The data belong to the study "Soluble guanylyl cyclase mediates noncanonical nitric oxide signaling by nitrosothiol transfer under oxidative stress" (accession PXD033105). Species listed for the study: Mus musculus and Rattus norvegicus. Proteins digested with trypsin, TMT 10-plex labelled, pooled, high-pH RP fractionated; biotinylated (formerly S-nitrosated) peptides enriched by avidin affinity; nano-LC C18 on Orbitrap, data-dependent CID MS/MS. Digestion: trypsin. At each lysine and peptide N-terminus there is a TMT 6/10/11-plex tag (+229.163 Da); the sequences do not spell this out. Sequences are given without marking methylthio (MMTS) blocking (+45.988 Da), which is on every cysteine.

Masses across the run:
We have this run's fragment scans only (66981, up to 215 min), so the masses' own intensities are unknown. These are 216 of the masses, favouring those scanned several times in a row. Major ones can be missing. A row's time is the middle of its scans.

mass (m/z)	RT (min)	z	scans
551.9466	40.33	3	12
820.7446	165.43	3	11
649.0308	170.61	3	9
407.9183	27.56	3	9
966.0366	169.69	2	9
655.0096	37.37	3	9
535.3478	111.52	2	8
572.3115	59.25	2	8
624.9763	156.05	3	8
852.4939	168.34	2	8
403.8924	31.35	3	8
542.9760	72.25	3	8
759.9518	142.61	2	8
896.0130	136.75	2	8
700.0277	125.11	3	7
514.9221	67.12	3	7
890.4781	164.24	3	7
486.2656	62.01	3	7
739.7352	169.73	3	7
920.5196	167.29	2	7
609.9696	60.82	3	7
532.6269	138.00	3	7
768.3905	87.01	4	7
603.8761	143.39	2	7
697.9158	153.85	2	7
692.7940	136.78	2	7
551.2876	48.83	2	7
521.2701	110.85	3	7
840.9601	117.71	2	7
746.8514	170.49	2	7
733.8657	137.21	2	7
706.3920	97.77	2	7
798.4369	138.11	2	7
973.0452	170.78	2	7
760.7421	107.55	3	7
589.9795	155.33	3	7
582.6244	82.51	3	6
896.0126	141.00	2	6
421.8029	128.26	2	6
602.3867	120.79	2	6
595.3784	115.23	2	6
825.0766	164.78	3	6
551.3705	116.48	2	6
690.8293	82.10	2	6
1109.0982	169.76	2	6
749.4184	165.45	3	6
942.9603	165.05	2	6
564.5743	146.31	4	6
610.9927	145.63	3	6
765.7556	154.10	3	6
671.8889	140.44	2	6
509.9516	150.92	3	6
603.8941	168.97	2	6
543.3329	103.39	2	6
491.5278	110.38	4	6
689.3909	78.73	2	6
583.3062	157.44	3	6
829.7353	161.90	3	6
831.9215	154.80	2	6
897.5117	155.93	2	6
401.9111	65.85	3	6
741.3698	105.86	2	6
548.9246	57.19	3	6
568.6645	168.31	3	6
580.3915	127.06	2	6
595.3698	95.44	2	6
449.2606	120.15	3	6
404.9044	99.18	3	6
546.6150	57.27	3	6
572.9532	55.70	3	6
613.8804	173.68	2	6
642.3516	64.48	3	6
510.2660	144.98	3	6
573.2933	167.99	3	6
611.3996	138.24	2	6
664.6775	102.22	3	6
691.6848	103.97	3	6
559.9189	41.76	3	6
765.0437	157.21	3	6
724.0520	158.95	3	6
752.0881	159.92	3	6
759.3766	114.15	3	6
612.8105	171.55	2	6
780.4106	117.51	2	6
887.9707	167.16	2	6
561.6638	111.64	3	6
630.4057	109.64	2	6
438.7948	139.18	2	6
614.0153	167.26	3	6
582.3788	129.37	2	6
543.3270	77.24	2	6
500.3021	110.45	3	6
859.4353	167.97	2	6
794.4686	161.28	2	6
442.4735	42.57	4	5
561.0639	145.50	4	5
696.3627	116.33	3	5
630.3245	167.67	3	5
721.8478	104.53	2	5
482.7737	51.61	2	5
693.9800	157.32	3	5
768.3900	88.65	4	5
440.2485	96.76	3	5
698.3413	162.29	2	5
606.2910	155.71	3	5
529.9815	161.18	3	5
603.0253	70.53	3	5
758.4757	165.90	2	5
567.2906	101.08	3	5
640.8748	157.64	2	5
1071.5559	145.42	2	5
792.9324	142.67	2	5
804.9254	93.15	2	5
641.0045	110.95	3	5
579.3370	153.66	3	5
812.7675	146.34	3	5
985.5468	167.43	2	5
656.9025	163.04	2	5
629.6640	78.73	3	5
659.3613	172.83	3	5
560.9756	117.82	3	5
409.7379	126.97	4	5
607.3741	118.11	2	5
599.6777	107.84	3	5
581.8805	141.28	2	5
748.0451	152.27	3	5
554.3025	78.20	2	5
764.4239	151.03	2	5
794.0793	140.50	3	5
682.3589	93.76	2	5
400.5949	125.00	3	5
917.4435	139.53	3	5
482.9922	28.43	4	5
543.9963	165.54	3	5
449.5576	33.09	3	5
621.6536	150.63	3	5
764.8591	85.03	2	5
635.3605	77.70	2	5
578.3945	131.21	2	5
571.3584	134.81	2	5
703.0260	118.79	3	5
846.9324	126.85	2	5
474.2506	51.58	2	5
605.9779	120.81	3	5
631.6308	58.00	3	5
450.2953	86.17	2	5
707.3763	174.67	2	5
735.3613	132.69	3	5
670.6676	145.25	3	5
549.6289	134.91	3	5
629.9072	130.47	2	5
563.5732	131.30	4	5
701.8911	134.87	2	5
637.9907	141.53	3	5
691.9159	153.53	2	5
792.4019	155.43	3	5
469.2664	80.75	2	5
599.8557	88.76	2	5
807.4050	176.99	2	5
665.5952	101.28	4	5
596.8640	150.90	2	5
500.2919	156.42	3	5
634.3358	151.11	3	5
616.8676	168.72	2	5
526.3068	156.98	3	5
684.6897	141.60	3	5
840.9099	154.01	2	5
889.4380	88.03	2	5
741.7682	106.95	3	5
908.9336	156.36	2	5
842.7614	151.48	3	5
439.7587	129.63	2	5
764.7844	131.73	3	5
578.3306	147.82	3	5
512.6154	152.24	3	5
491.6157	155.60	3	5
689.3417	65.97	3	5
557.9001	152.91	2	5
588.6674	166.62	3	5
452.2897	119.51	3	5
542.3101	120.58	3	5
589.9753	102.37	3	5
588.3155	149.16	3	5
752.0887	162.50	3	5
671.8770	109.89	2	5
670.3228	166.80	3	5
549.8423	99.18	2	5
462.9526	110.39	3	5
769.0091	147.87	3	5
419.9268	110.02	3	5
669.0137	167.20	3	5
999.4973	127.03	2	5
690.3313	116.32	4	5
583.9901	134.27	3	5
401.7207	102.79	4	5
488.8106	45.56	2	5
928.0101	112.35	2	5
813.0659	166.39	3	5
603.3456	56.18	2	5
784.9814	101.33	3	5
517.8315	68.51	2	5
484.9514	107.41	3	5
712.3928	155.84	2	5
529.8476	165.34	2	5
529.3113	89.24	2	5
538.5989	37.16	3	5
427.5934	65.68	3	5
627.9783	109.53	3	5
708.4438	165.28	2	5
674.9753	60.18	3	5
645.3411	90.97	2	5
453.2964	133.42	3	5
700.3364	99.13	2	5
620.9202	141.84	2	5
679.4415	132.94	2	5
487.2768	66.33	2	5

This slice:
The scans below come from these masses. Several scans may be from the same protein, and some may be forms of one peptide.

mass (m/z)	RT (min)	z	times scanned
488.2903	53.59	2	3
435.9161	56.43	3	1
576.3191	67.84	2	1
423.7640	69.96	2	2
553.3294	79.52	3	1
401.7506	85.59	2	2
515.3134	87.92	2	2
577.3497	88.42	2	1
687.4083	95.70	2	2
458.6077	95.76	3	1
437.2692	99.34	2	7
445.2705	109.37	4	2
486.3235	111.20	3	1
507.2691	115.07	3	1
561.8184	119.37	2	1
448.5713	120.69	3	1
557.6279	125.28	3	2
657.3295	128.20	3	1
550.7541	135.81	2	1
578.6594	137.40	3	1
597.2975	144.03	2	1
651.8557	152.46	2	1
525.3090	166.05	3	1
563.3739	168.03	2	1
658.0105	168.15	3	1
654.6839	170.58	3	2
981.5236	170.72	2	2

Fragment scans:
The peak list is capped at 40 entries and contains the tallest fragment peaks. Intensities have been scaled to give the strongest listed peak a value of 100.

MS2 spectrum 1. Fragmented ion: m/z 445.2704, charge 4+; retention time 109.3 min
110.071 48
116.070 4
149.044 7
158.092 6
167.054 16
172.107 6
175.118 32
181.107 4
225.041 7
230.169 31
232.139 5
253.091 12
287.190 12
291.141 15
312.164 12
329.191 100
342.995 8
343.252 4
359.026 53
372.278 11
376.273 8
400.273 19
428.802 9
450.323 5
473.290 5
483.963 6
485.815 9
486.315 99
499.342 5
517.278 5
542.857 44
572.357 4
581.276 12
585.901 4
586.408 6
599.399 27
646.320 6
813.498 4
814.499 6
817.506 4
Rank 1: GIVKDIIHDPGR
How sure: confident, 99%
Fragment assignments:
110.071	imm. H
158.092	y1-NH3
175.118	y1
230.169	cleaved tag
232.139	y2
253.091	internal HD
287.190	b1
291.141	y5(2+)
312.164	y3-NH3
329.191	y3
372.278	a2
400.273	b2
428.802	b4(2+)
473.290	internal KD
483.963	b9(3+)
486.315	b5(2+)
499.342	b3
542.857	b6(2+)
572.357	internal VKD
581.276	y5
599.399	b7(2+)

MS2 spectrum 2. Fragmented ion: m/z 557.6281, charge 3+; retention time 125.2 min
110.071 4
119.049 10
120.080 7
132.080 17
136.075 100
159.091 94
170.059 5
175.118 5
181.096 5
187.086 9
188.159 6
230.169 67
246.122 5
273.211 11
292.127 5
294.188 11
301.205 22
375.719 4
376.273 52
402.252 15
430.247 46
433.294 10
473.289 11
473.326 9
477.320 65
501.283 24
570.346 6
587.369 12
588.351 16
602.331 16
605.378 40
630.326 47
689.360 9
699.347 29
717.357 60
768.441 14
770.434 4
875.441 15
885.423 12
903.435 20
Rank 1: AEAESWYQTK
How sure: confident, 99%
Fragment assignments:
136.075	imm. Y
159.091	imm. W
230.169	cleaved tag
273.211	a1
292.127	internal YQ
294.188	y3-H2O(2+)
301.205	b1
375.719	y4-H2O(2+)
376.273	y1
402.252	a2
430.247	b2
473.289	a3
477.320	y2
501.283	b3
587.369	y3-H2O
588.351	y3-NH3
602.331	a4
605.378	y3
630.326	b4
689.360	a5
699.347	b5-H2O
717.357	b5
768.441	y4
875.441	a6
885.423	b6-H2O
903.435	b6

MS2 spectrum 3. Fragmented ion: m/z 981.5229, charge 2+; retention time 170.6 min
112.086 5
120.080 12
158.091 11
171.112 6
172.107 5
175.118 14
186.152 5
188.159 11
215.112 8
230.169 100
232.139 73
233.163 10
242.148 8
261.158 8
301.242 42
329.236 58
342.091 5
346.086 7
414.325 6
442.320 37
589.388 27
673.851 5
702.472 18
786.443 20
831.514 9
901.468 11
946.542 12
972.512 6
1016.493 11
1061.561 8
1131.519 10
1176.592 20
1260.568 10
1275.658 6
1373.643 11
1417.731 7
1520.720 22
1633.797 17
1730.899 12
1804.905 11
Rank 1: VIFLEDDDVAAVVDGR
How sure: confident, 99%
Fragment assignments:
112.086	imm. R-NH3
120.080	imm. F
158.091	y1-NH3
171.112	internal VA
175.118	y1
215.112	y2-NH3
230.169	cleaved tag
232.139	y2
233.163	internal IF-CO
242.148	internal VAA
261.158	internal IF
301.242	a1
329.236	b1
346.086	internal DDD
414.325	a2
442.320	b2
589.388	b3
702.472	b4
786.443	y8
831.514	b5
901.468	y9
946.542	b6
972.512	prec-H2O(2+)
1016.493	y10
1061.561	b7
1131.519	y11
1176.592	b8
1260.568	y12
1275.658	b9
1373.643	y13
1417.731	b11
1520.720	y14
1633.797	y15
1730.899	b14

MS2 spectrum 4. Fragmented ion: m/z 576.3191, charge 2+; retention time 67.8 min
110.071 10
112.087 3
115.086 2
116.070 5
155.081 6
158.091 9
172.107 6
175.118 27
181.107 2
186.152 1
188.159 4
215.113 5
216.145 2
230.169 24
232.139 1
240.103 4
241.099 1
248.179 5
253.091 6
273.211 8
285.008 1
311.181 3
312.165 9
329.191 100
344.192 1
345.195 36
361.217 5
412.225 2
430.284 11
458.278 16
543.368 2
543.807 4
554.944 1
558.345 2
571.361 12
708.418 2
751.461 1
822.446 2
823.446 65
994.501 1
Against scan 1, the neutral mass is about 626.43 Da lighter. The peaks in common include scan 1's y1, y2 and y3.
Rank 1: DIIHDPGR
How sure: confident, 99%
Fragment assignments:
110.071	imm. H
112.087	imm. R-NH3
155.081	internal PG
158.091	y1-NH3
175.118	y1
215.113	y2-NH3
230.169	cleaved tag
232.139	y2
253.091	internal HD
311.181	y3-H2O
312.165	y3-NH3
329.191	y3
345.195	b1
412.225	b5(2+)
430.284	a2
458.278	b2
543.368	a3
571.361	b3
708.418	b4
823.446	b5

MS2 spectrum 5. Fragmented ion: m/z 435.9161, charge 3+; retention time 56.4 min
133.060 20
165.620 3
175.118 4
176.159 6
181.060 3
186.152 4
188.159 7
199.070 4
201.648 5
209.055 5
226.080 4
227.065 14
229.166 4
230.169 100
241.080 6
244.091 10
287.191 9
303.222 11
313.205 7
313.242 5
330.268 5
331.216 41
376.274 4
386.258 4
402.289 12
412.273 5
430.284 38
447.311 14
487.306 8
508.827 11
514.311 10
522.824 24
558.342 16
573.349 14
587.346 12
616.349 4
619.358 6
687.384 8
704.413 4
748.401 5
Rank 1: TVQEKEN
How sure: confident, 99%
Fragment assignments:
133.060	y1
230.169	cleaved tag
244.091	y2-H2O
303.222	a1
331.216	b1
402.289	a2
412.273	b2-H2O
430.284	b2
487.306	internal EK
514.311	b5-NH3(2+)
522.824	b5(2+)
558.342	b3
587.346	b6(2+)
616.349	internal EKE
619.358	y3
687.384	b4
748.401	y4

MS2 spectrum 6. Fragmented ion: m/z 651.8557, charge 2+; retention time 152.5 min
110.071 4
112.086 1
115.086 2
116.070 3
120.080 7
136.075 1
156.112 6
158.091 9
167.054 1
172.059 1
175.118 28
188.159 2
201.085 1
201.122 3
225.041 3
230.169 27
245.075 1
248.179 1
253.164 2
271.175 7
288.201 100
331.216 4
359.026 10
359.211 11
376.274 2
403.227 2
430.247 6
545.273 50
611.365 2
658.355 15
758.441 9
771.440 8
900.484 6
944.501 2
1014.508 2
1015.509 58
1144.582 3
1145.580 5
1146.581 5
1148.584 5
Rank 1: EADLLEDIR
How sure: confident, 99%
Fragment assignments:
112.086	imm. R-NH3
158.091	y1-NH3
175.118	y1
230.169	cleaved tag
245.075	internal ED
271.175	y2-NH3
288.201	y2
331.216	a1
359.211	b1
403.227	y3
430.247	b2
545.273	b3
658.355	b4
758.441	y6
771.440	b5
900.484	b6
944.501	y8
1015.509	b7

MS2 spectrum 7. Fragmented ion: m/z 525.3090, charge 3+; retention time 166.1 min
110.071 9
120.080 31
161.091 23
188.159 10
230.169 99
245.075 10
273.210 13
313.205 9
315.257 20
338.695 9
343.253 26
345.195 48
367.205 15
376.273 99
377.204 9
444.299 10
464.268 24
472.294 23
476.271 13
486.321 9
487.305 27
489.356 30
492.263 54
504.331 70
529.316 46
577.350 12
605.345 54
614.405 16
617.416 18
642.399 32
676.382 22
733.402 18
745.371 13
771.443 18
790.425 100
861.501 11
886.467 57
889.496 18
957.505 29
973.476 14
Rank 1: LEGLEDALQK
How sure: confident, 99%
Fragment assignments:
230.169	cleaved tag
245.075	internal ED
315.257	a1
343.253	b1
376.273	y1
444.299	a2
472.294	b2
486.321	y2-H2O
487.305	y2-NH3
504.331	y2
529.316	b3
614.405	a4
617.416	y3
642.399	b4
771.443	b5
886.467	b6
957.505	b7

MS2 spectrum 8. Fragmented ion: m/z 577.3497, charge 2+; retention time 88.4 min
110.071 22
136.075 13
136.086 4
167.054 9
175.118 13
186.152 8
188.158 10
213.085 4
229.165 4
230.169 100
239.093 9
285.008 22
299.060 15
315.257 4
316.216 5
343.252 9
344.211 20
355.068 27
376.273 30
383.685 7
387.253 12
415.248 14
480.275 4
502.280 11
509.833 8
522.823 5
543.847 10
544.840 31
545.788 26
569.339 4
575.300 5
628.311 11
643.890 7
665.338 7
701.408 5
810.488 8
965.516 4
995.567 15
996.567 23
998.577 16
Rank 1: GGAYSLK
How sure: probable, 95%
Fragment assignments:
136.075	imm. Y
230.169	cleaved tag
316.216	a2
344.211	b2
376.273	y1
387.253	a3
415.248	b3
665.338	b5
810.488	y5

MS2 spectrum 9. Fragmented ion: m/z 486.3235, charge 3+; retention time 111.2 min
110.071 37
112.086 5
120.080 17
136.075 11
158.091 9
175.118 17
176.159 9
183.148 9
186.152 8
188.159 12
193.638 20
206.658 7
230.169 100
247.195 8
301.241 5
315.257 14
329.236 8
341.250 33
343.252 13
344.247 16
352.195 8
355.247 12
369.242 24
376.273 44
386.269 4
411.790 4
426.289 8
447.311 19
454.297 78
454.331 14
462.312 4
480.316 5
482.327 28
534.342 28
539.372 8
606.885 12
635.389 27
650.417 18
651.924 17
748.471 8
Rank 1: RIPIITSAK
How sure: confident, 99%
Fragment assignments:
112.086	imm. R-NH3
193.638	b1(2+)
230.169	cleaved tag
355.247	b4(2+)
376.273	y1
386.269	b1
411.790	b5(2+)
447.311	y2
462.312	b6(2+)
480.316	prec-H2O(3+)
482.327	b2-NH3
534.342	y3
635.389	y4
748.471	y5

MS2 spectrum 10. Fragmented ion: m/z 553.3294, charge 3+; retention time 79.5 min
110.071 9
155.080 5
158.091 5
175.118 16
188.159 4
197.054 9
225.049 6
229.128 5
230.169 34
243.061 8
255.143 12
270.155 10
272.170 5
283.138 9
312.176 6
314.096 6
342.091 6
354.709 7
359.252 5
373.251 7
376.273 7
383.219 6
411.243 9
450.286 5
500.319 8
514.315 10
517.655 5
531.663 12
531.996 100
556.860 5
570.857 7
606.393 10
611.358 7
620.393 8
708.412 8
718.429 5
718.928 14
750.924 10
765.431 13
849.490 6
Rank 1: GKTPGQIVM[Oxidation]PR
How sure: confident, 99%
Fragment assignments:
158.091	y1-NH3
175.118	y1
230.169	cleaved tag
255.143	y2-NH3
272.170	y2
373.251	b3(2+)
450.286	b5(2+)
514.315	b6(2+)
531.996	prec-CH4SO(3+)
570.857	b7(2+)
620.393	b8(2+)
849.490	y8-CH4SO

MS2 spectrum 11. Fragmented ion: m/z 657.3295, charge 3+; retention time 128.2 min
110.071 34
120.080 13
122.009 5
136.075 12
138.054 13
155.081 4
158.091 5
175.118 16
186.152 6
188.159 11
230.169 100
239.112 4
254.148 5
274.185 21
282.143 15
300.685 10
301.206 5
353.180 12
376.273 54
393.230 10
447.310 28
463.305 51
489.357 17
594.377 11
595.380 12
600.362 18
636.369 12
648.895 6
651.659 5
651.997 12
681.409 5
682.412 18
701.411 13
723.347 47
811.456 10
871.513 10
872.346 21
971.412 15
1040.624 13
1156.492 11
Rank 1: YNTDCVQGLTHSK
How sure: confident, 99%
Fragment assignments:
110.071	imm. H
136.075	imm. Y
230.169	cleaved tag
239.112	internal TH
300.685	y3(2+)
376.273	y1
393.230	b1
463.305	y2
600.362	y3
651.659	prec-NH3(3+)
651.997	prec-NH3(3+) 13C
701.411	y4
723.347	b4
871.513	y6
872.346	b5
971.412	b6
1156.492	b8

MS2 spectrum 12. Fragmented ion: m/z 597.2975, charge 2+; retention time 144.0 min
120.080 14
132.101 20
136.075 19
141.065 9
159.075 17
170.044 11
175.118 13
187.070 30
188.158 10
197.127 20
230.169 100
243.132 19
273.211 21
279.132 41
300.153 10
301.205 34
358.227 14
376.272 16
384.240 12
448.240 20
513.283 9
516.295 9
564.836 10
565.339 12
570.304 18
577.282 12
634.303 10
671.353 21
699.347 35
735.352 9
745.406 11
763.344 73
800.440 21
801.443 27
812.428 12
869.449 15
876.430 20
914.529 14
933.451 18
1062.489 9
Rank 1: AM[Oxidation]EGELGEL
How sure: confident, 99%
Fragment assignments:
132.101	y1
230.169	cleaved tag
243.132	y2-H2O
273.211	a1
300.153	y3-H2O
301.205	b1
384.240	b2-CH4SO
448.240	b2
513.283	b3-CH4SO
570.304	b4-CH4SO
577.282	b3
634.303	b4
699.347	b5-CH4SO
735.352	a5
763.344	b5
812.428	b6-CH4SO
869.449	b7-CH4SO
876.430	b6
933.451	b7
1062.489	b8

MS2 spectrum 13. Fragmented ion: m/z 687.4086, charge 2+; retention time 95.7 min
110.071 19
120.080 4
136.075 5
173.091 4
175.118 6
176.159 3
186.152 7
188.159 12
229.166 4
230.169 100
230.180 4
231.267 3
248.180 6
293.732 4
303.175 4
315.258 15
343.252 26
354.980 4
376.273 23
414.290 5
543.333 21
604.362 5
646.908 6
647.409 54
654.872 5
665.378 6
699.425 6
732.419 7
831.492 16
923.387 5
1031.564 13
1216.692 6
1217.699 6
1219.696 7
Rank 1: IAEVGAGGNK
How sure: confident, 99%
Fragment assignments:
230.169	cleaved tag
315.258	a1
343.252	b1
376.273	y1
414.290	b2
543.333	b3
604.362	y4
699.425	b5
732.419	y6
831.492	y7
1031.564	y9

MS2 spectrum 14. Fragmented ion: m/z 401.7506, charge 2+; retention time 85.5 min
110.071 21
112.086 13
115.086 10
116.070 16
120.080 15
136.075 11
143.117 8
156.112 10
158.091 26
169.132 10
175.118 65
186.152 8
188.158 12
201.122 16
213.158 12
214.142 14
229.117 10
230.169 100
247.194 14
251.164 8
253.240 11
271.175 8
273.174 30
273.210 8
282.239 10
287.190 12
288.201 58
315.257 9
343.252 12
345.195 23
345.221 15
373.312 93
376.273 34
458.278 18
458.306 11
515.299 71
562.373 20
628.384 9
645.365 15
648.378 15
Rank 1: unassigned

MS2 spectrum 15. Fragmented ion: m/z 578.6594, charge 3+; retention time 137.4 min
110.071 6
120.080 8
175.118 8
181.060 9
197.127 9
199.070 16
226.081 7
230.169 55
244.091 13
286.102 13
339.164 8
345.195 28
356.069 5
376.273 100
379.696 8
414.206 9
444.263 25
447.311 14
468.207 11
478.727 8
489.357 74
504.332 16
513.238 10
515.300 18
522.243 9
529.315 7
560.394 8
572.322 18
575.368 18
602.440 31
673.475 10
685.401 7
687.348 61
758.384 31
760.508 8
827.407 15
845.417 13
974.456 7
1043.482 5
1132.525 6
Rank 1: DVAGDASESALLK
How sure: confident, 99%
Fragment assignments:
230.169	cleaved tag
244.091	internal AGD
345.195	b1
376.273	y1
444.263	b2
489.357	y2
515.300	b3
572.322	b4
602.440	y3
673.475	y4
687.348	b5
758.384	b6
760.508	y5
827.407	b7-H2O
845.417	b7
974.456	b8
1043.482	b9-H2O
1132.525	b10

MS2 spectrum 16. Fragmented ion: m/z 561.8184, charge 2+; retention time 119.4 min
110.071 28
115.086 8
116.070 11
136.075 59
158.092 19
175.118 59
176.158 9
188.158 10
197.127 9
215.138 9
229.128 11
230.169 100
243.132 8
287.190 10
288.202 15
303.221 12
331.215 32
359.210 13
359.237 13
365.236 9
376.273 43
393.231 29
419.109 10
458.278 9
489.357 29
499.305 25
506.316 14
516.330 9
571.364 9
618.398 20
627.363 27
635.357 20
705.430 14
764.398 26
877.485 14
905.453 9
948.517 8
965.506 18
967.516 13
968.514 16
Rank 1: YIEELAR
How sure: confident, 98%
Fragment assignments:
136.075	imm. Y
158.092	y1-NH3
175.118	y1
229.128	y2-NH3
230.169	cleaved tag
359.237	y3
365.236	a1
393.231	b1
506.316	b2
635.357	b3
764.398	b4
877.485	b5
948.517	b6
Likely co-fragmented peptide: TPAQYDASELK, charge 3, m/z 560.97; its peaks: y1 376.273, y2 489.357, b3 499.305, y3 618.398, b4 627.363, y4 705.430, b6 905.453

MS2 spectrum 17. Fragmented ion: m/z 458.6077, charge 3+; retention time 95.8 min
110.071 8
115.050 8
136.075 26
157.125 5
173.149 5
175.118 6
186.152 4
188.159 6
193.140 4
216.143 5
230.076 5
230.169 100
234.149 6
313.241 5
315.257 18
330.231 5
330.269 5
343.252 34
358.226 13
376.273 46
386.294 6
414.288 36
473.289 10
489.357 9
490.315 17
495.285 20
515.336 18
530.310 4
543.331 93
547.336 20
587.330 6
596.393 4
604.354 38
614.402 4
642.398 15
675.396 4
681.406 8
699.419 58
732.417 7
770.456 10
Same neutral mass as scan 13, at another charge and at about the same time. Shared peaks include that scan's b1, b2, b3, b5, y1, y4 and y6.
Rank 1: IAEVGAGGNK
How sure: confident, 99%
Fragment assignments:
115.050	internal GG
230.169	cleaved tag
315.257	a1
343.252	b1
376.273	y1
386.294	a2
414.288	b2
473.289	y2-NH3
490.315	y2
515.336	a3
530.310	y3-NH3
543.331	b3
547.336	y3
587.330	y4-NH3
604.354	y4
614.402	a4
642.398	b4
675.396	y5
681.406	b5-H2O
699.419	b5
732.417	y6
770.456	b6

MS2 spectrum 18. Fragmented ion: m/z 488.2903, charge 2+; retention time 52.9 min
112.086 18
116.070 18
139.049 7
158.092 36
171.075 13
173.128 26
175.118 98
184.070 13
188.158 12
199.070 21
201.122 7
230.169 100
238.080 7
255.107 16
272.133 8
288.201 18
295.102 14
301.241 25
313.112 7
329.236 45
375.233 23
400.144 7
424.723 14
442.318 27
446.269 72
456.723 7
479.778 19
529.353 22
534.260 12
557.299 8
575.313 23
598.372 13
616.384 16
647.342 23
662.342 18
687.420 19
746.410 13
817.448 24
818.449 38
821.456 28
Rank 1: VISSANR
How sure: probable, 90%
Fragment assignments:
112.086	imm. R-NH3
158.092	y1-NH3
175.118	y1
230.169	cleaved tag
272.133	y2-NH3
301.241	a1
329.236	b1
442.318	b2
479.778	prec-NH3(2+)
529.353	b3
534.260	y5
598.372	b4-H2O
616.384	b4
647.342	y6
687.420	b5

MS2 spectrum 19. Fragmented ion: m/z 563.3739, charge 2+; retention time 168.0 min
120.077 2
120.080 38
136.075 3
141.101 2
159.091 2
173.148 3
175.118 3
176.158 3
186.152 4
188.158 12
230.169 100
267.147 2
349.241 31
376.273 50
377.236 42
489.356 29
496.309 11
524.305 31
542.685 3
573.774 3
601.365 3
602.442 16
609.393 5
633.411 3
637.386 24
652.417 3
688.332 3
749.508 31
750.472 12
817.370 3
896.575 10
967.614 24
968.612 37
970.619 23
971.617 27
Rank 1: unassigned

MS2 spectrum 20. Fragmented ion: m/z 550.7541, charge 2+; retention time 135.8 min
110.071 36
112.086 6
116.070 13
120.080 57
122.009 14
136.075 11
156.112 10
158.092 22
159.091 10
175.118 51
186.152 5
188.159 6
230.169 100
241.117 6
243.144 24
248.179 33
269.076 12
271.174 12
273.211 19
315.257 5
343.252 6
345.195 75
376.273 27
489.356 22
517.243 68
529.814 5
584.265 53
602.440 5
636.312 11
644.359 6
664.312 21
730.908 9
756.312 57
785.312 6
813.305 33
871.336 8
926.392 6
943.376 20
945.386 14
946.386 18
Rank 1: DGDFCIR
How sure: probable, 95%
Fragment assignments:
112.086	imm. R-NH3
120.080	imm. F
158.092	y1-NH3
175.118	y1
230.169	cleaved tag
271.174	y2-NH3
345.195	b1
517.243	b3
584.265	y4
636.312	a4
664.312	b4
756.312	y6
785.312	a5
813.305	b5
926.392	b6

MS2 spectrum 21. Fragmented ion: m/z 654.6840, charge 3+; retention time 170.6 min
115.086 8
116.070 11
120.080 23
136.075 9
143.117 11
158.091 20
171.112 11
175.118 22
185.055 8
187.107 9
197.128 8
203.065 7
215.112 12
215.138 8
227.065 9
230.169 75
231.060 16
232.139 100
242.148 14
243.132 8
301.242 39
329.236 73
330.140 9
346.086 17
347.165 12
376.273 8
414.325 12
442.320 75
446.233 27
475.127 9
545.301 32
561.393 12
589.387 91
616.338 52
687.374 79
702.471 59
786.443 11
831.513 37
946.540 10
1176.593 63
Same neutral mass as scan 3, in a different charge state and at about the same time. Recurring here: scan 3's b3, b4, b5, b6, b8, y1, y2 and y8.
Rank 1: VIFLEDDDVAAVVDGR
How sure: confident, 99%
Fragment assignments:
120.080	imm. F
143.117	internal VA-CO
158.091	y1-NH3
171.112	internal VA
175.118	y1
203.065	internal DD-CO
215.112	y2-NH3
215.138	internal LE-CO
230.169	cleaved tag
231.060	internal DD
232.139	y2
242.148	internal VAA
243.132	internal LE
301.242	a1
329.236	b1
330.140	y3-NH3
346.086	internal DDD
347.165	y3
414.325	a2
442.320	b2
446.233	y4
475.127	internal EDDD
545.301	y5
561.393	a3
589.387	b3
616.338	y6
687.374	y7
702.471	b4
786.443	y8
831.513	b5
946.540	b6
1176.593	b8

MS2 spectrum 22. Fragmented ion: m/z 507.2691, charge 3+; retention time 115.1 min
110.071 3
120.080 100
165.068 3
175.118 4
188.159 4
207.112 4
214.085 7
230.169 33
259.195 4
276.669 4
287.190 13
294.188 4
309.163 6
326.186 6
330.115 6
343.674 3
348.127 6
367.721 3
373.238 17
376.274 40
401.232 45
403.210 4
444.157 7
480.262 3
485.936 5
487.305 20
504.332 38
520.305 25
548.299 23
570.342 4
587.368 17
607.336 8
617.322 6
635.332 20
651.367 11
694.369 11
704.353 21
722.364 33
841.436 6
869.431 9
Rank 1: GNFSSFM[Oxidation]QK
How sure: confident, 99%
Fragment assignments:
120.080	imm. F
230.169	cleaved tag
259.195	a1
287.190	b1
294.188	y3-CH4SO(2+)
326.186	y3(2+)
373.238	a2
376.274	y1
401.232	b2
485.936	prec-CH4SO(3+)
487.305	y2-NH3
504.332	y2
520.305	a3
548.299	b3
587.368	y3-CH4SO
607.336	a4
617.322	b4-H2O
635.332	b4
651.367	y3
694.369	a5
704.353	b5-H2O
722.364	b5
841.436	a6
869.431	b6

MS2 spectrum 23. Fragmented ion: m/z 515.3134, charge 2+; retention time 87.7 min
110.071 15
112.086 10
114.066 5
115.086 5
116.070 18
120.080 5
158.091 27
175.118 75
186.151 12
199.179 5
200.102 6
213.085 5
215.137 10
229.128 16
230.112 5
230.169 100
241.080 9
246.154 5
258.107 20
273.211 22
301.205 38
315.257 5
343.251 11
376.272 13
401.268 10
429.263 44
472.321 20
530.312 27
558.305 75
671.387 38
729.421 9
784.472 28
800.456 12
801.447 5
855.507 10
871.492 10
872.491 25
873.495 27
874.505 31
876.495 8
Rank 1: AQEILAR
How sure: confident, 99%
Fragment assignments:
112.086	imm. R-NH3
158.091	y1-NH3
175.118	y1
229.128	y2-NH3
230.112	internal QE-CO
230.169	cleaved tag
246.154	y2
258.107	internal QE
273.211	a1
301.205	b1
401.268	a2
429.263	b2
472.321	y4
530.312	a3
558.305	b3
671.387	b4
729.421	y6
784.472	b5
855.507	b6

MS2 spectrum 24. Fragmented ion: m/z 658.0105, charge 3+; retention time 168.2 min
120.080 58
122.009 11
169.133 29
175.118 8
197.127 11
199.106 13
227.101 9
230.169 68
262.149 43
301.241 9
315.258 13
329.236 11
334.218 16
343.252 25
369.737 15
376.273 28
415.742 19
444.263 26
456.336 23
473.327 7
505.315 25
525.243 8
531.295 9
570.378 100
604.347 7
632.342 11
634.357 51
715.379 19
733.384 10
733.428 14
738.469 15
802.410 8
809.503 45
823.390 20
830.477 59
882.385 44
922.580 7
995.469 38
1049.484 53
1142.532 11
Rank 1: VDSTTCLFPVEEK
How sure: confident, 99%
Fragment assignments:
120.080	imm. F
169.133	internal PV-CO
197.127	internal PV
230.169	cleaved tag
301.241	a1
329.236	b1
376.273	y1
415.742	y5(2+)
444.263	b2
505.315	y2
531.295	b3
604.347	a4
632.342	b4
634.357	y3
715.379	b5-H2O
733.384	b5
733.428	y4
830.477	y5
882.385	b6
995.469	b7
1142.532	b8

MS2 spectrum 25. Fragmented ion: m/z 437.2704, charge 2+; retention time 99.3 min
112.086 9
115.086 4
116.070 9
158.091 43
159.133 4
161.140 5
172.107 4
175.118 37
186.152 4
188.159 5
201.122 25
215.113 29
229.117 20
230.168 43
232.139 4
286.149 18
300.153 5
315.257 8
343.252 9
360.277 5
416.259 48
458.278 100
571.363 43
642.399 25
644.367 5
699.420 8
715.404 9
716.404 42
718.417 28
Rank 1: no reliable match

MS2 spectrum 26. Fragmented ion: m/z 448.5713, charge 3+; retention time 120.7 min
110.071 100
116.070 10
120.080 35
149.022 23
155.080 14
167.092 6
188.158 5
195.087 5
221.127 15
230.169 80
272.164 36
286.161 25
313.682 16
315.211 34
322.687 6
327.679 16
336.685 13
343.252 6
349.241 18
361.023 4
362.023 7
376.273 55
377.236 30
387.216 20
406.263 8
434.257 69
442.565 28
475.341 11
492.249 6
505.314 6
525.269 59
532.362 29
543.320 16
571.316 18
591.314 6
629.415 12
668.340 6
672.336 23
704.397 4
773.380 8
Rank 1: FGHTFCK
How sure: confident, 99%
Fragment assignments:
110.071	imm. H
120.080	imm. F
167.092	internal GH-CO
195.087	internal GH
230.169	cleaved tag
286.161	b3(2+)
327.679	b4-H2O(2+)
336.685	b4(2+)
349.241	a1
376.273	y1
377.236	b1
406.263	a2
434.257	b2
442.565	prec-H2O(3+)
525.269	y2
543.320	a3
571.316	b3
672.336	y3
773.380	y4

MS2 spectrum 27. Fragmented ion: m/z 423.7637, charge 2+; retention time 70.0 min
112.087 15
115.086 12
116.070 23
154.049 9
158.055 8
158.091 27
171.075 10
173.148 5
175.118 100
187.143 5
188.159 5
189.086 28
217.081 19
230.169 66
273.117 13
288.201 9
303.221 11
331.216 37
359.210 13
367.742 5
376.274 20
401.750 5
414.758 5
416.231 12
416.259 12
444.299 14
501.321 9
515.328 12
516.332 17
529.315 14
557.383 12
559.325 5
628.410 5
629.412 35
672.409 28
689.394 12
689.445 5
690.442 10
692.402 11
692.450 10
Rank 1: not identified

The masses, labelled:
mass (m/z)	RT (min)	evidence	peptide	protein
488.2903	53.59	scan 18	VISSANR	Rpl8
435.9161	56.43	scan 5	TVQEKEN	Rpl8
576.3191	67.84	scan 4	DIIHDPGR	Rpl8
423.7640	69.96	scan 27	unknown	-
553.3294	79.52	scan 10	GKTPGQIVM[Oxidation]PR	Itpa
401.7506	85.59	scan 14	unknown	-
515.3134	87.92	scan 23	AQEILAR	Atp1a3
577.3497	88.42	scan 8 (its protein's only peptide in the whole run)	GGAYSLK	Angptl6 (rests on one peptide)
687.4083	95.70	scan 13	IAEVGAGGNK	Pura
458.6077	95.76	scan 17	IAEVGAGGNK	Pura
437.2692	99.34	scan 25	unknown	-
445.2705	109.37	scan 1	GIVKDIIHDPGR	Rpl8
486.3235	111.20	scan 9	RIPIITSAK	Mfap3l (or a close relative)
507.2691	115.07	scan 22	GNFSSFM[Oxidation]QK	Gfpt1
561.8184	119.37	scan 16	YIEELAR	Mfap3l (or a close relative)
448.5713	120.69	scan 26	FGHTFCK	Pura
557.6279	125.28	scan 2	AEAESWYQTK	Krt6a of Mus musculus (or a close relative), a contaminant
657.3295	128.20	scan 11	YNTDCVQGLTHSK	Atp1a3
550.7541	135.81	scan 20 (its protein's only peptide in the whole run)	DGDFCIR	Capn2 (or a close relative) (rests on one peptide)
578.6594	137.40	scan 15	DVAGDASESALLK	Atp1a3
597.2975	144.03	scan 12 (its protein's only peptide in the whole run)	AM[Oxidation]EGELGEL	Vma12 (rests on one peptide)
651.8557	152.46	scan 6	EADLLEDIR	Fchsd1
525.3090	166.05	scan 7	LEGLEDALQK	Krt6a of Mus musculus (or a close relative), a contaminant
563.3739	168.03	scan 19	unknown	-
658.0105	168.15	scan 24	VDSTTCLFPVEEK	Gfpt1
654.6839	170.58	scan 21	VIFLEDDDVAAVVDGR	Gfpt1
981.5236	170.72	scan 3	VIFLEDDDVAAVVDGR	Gfpt1

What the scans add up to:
- Scans 1, 4, 5 and 18: 4 peptides of Large ribosomal subunit protein uL2 (Rpl8, P62919, Rattus norvegicus). These scans cover residues 43-54, 157-163 and 251-257 of its 257 residues.
- Scans 2 and 7: 2 peptides of Keratin, type II cytoskeletal 6A (Krt6a, P50446, Mus musculus), a common contaminant. These scans cover residues 339-348 and 416-425 of its 553 residues. Each could also come from a close relative.
- Scans 3, 21, 22 and 24: 3 peptides of Glutamine--fructose-6-phosphate aminotransferase [isomerizing] 1 (Gfpt1, P82808, Rattus norvegicus). These scans cover residues 241-253, 273-288 and 319-327 of its 681 residues.
- Scans 9 and 16: 2 peptides of Microfibrillar-associated protein 3-like (Mfap3l, Q6AYP2, Rattus norvegicus). These scans cover residues 207-215 and 233-239 of its 409 residues. Each could also come from a close relative.
- Scans 11, 15 and 23: 3 peptides of Sodium/potassium-transporting ATPase subunit alpha-3 (Atp1a3, P06687, Rattus norvegicus). These scans cover residues 45-64 and 436-448 of its 1013 residues.
- Scans 13, 17 and 26: 2 peptides of Transcriptional activator protein Pur-alpha (Fragments) (Pura, P86252, Rattus norvegicus). These scans cover residues 4-13 and 132-138 of its 138 residues.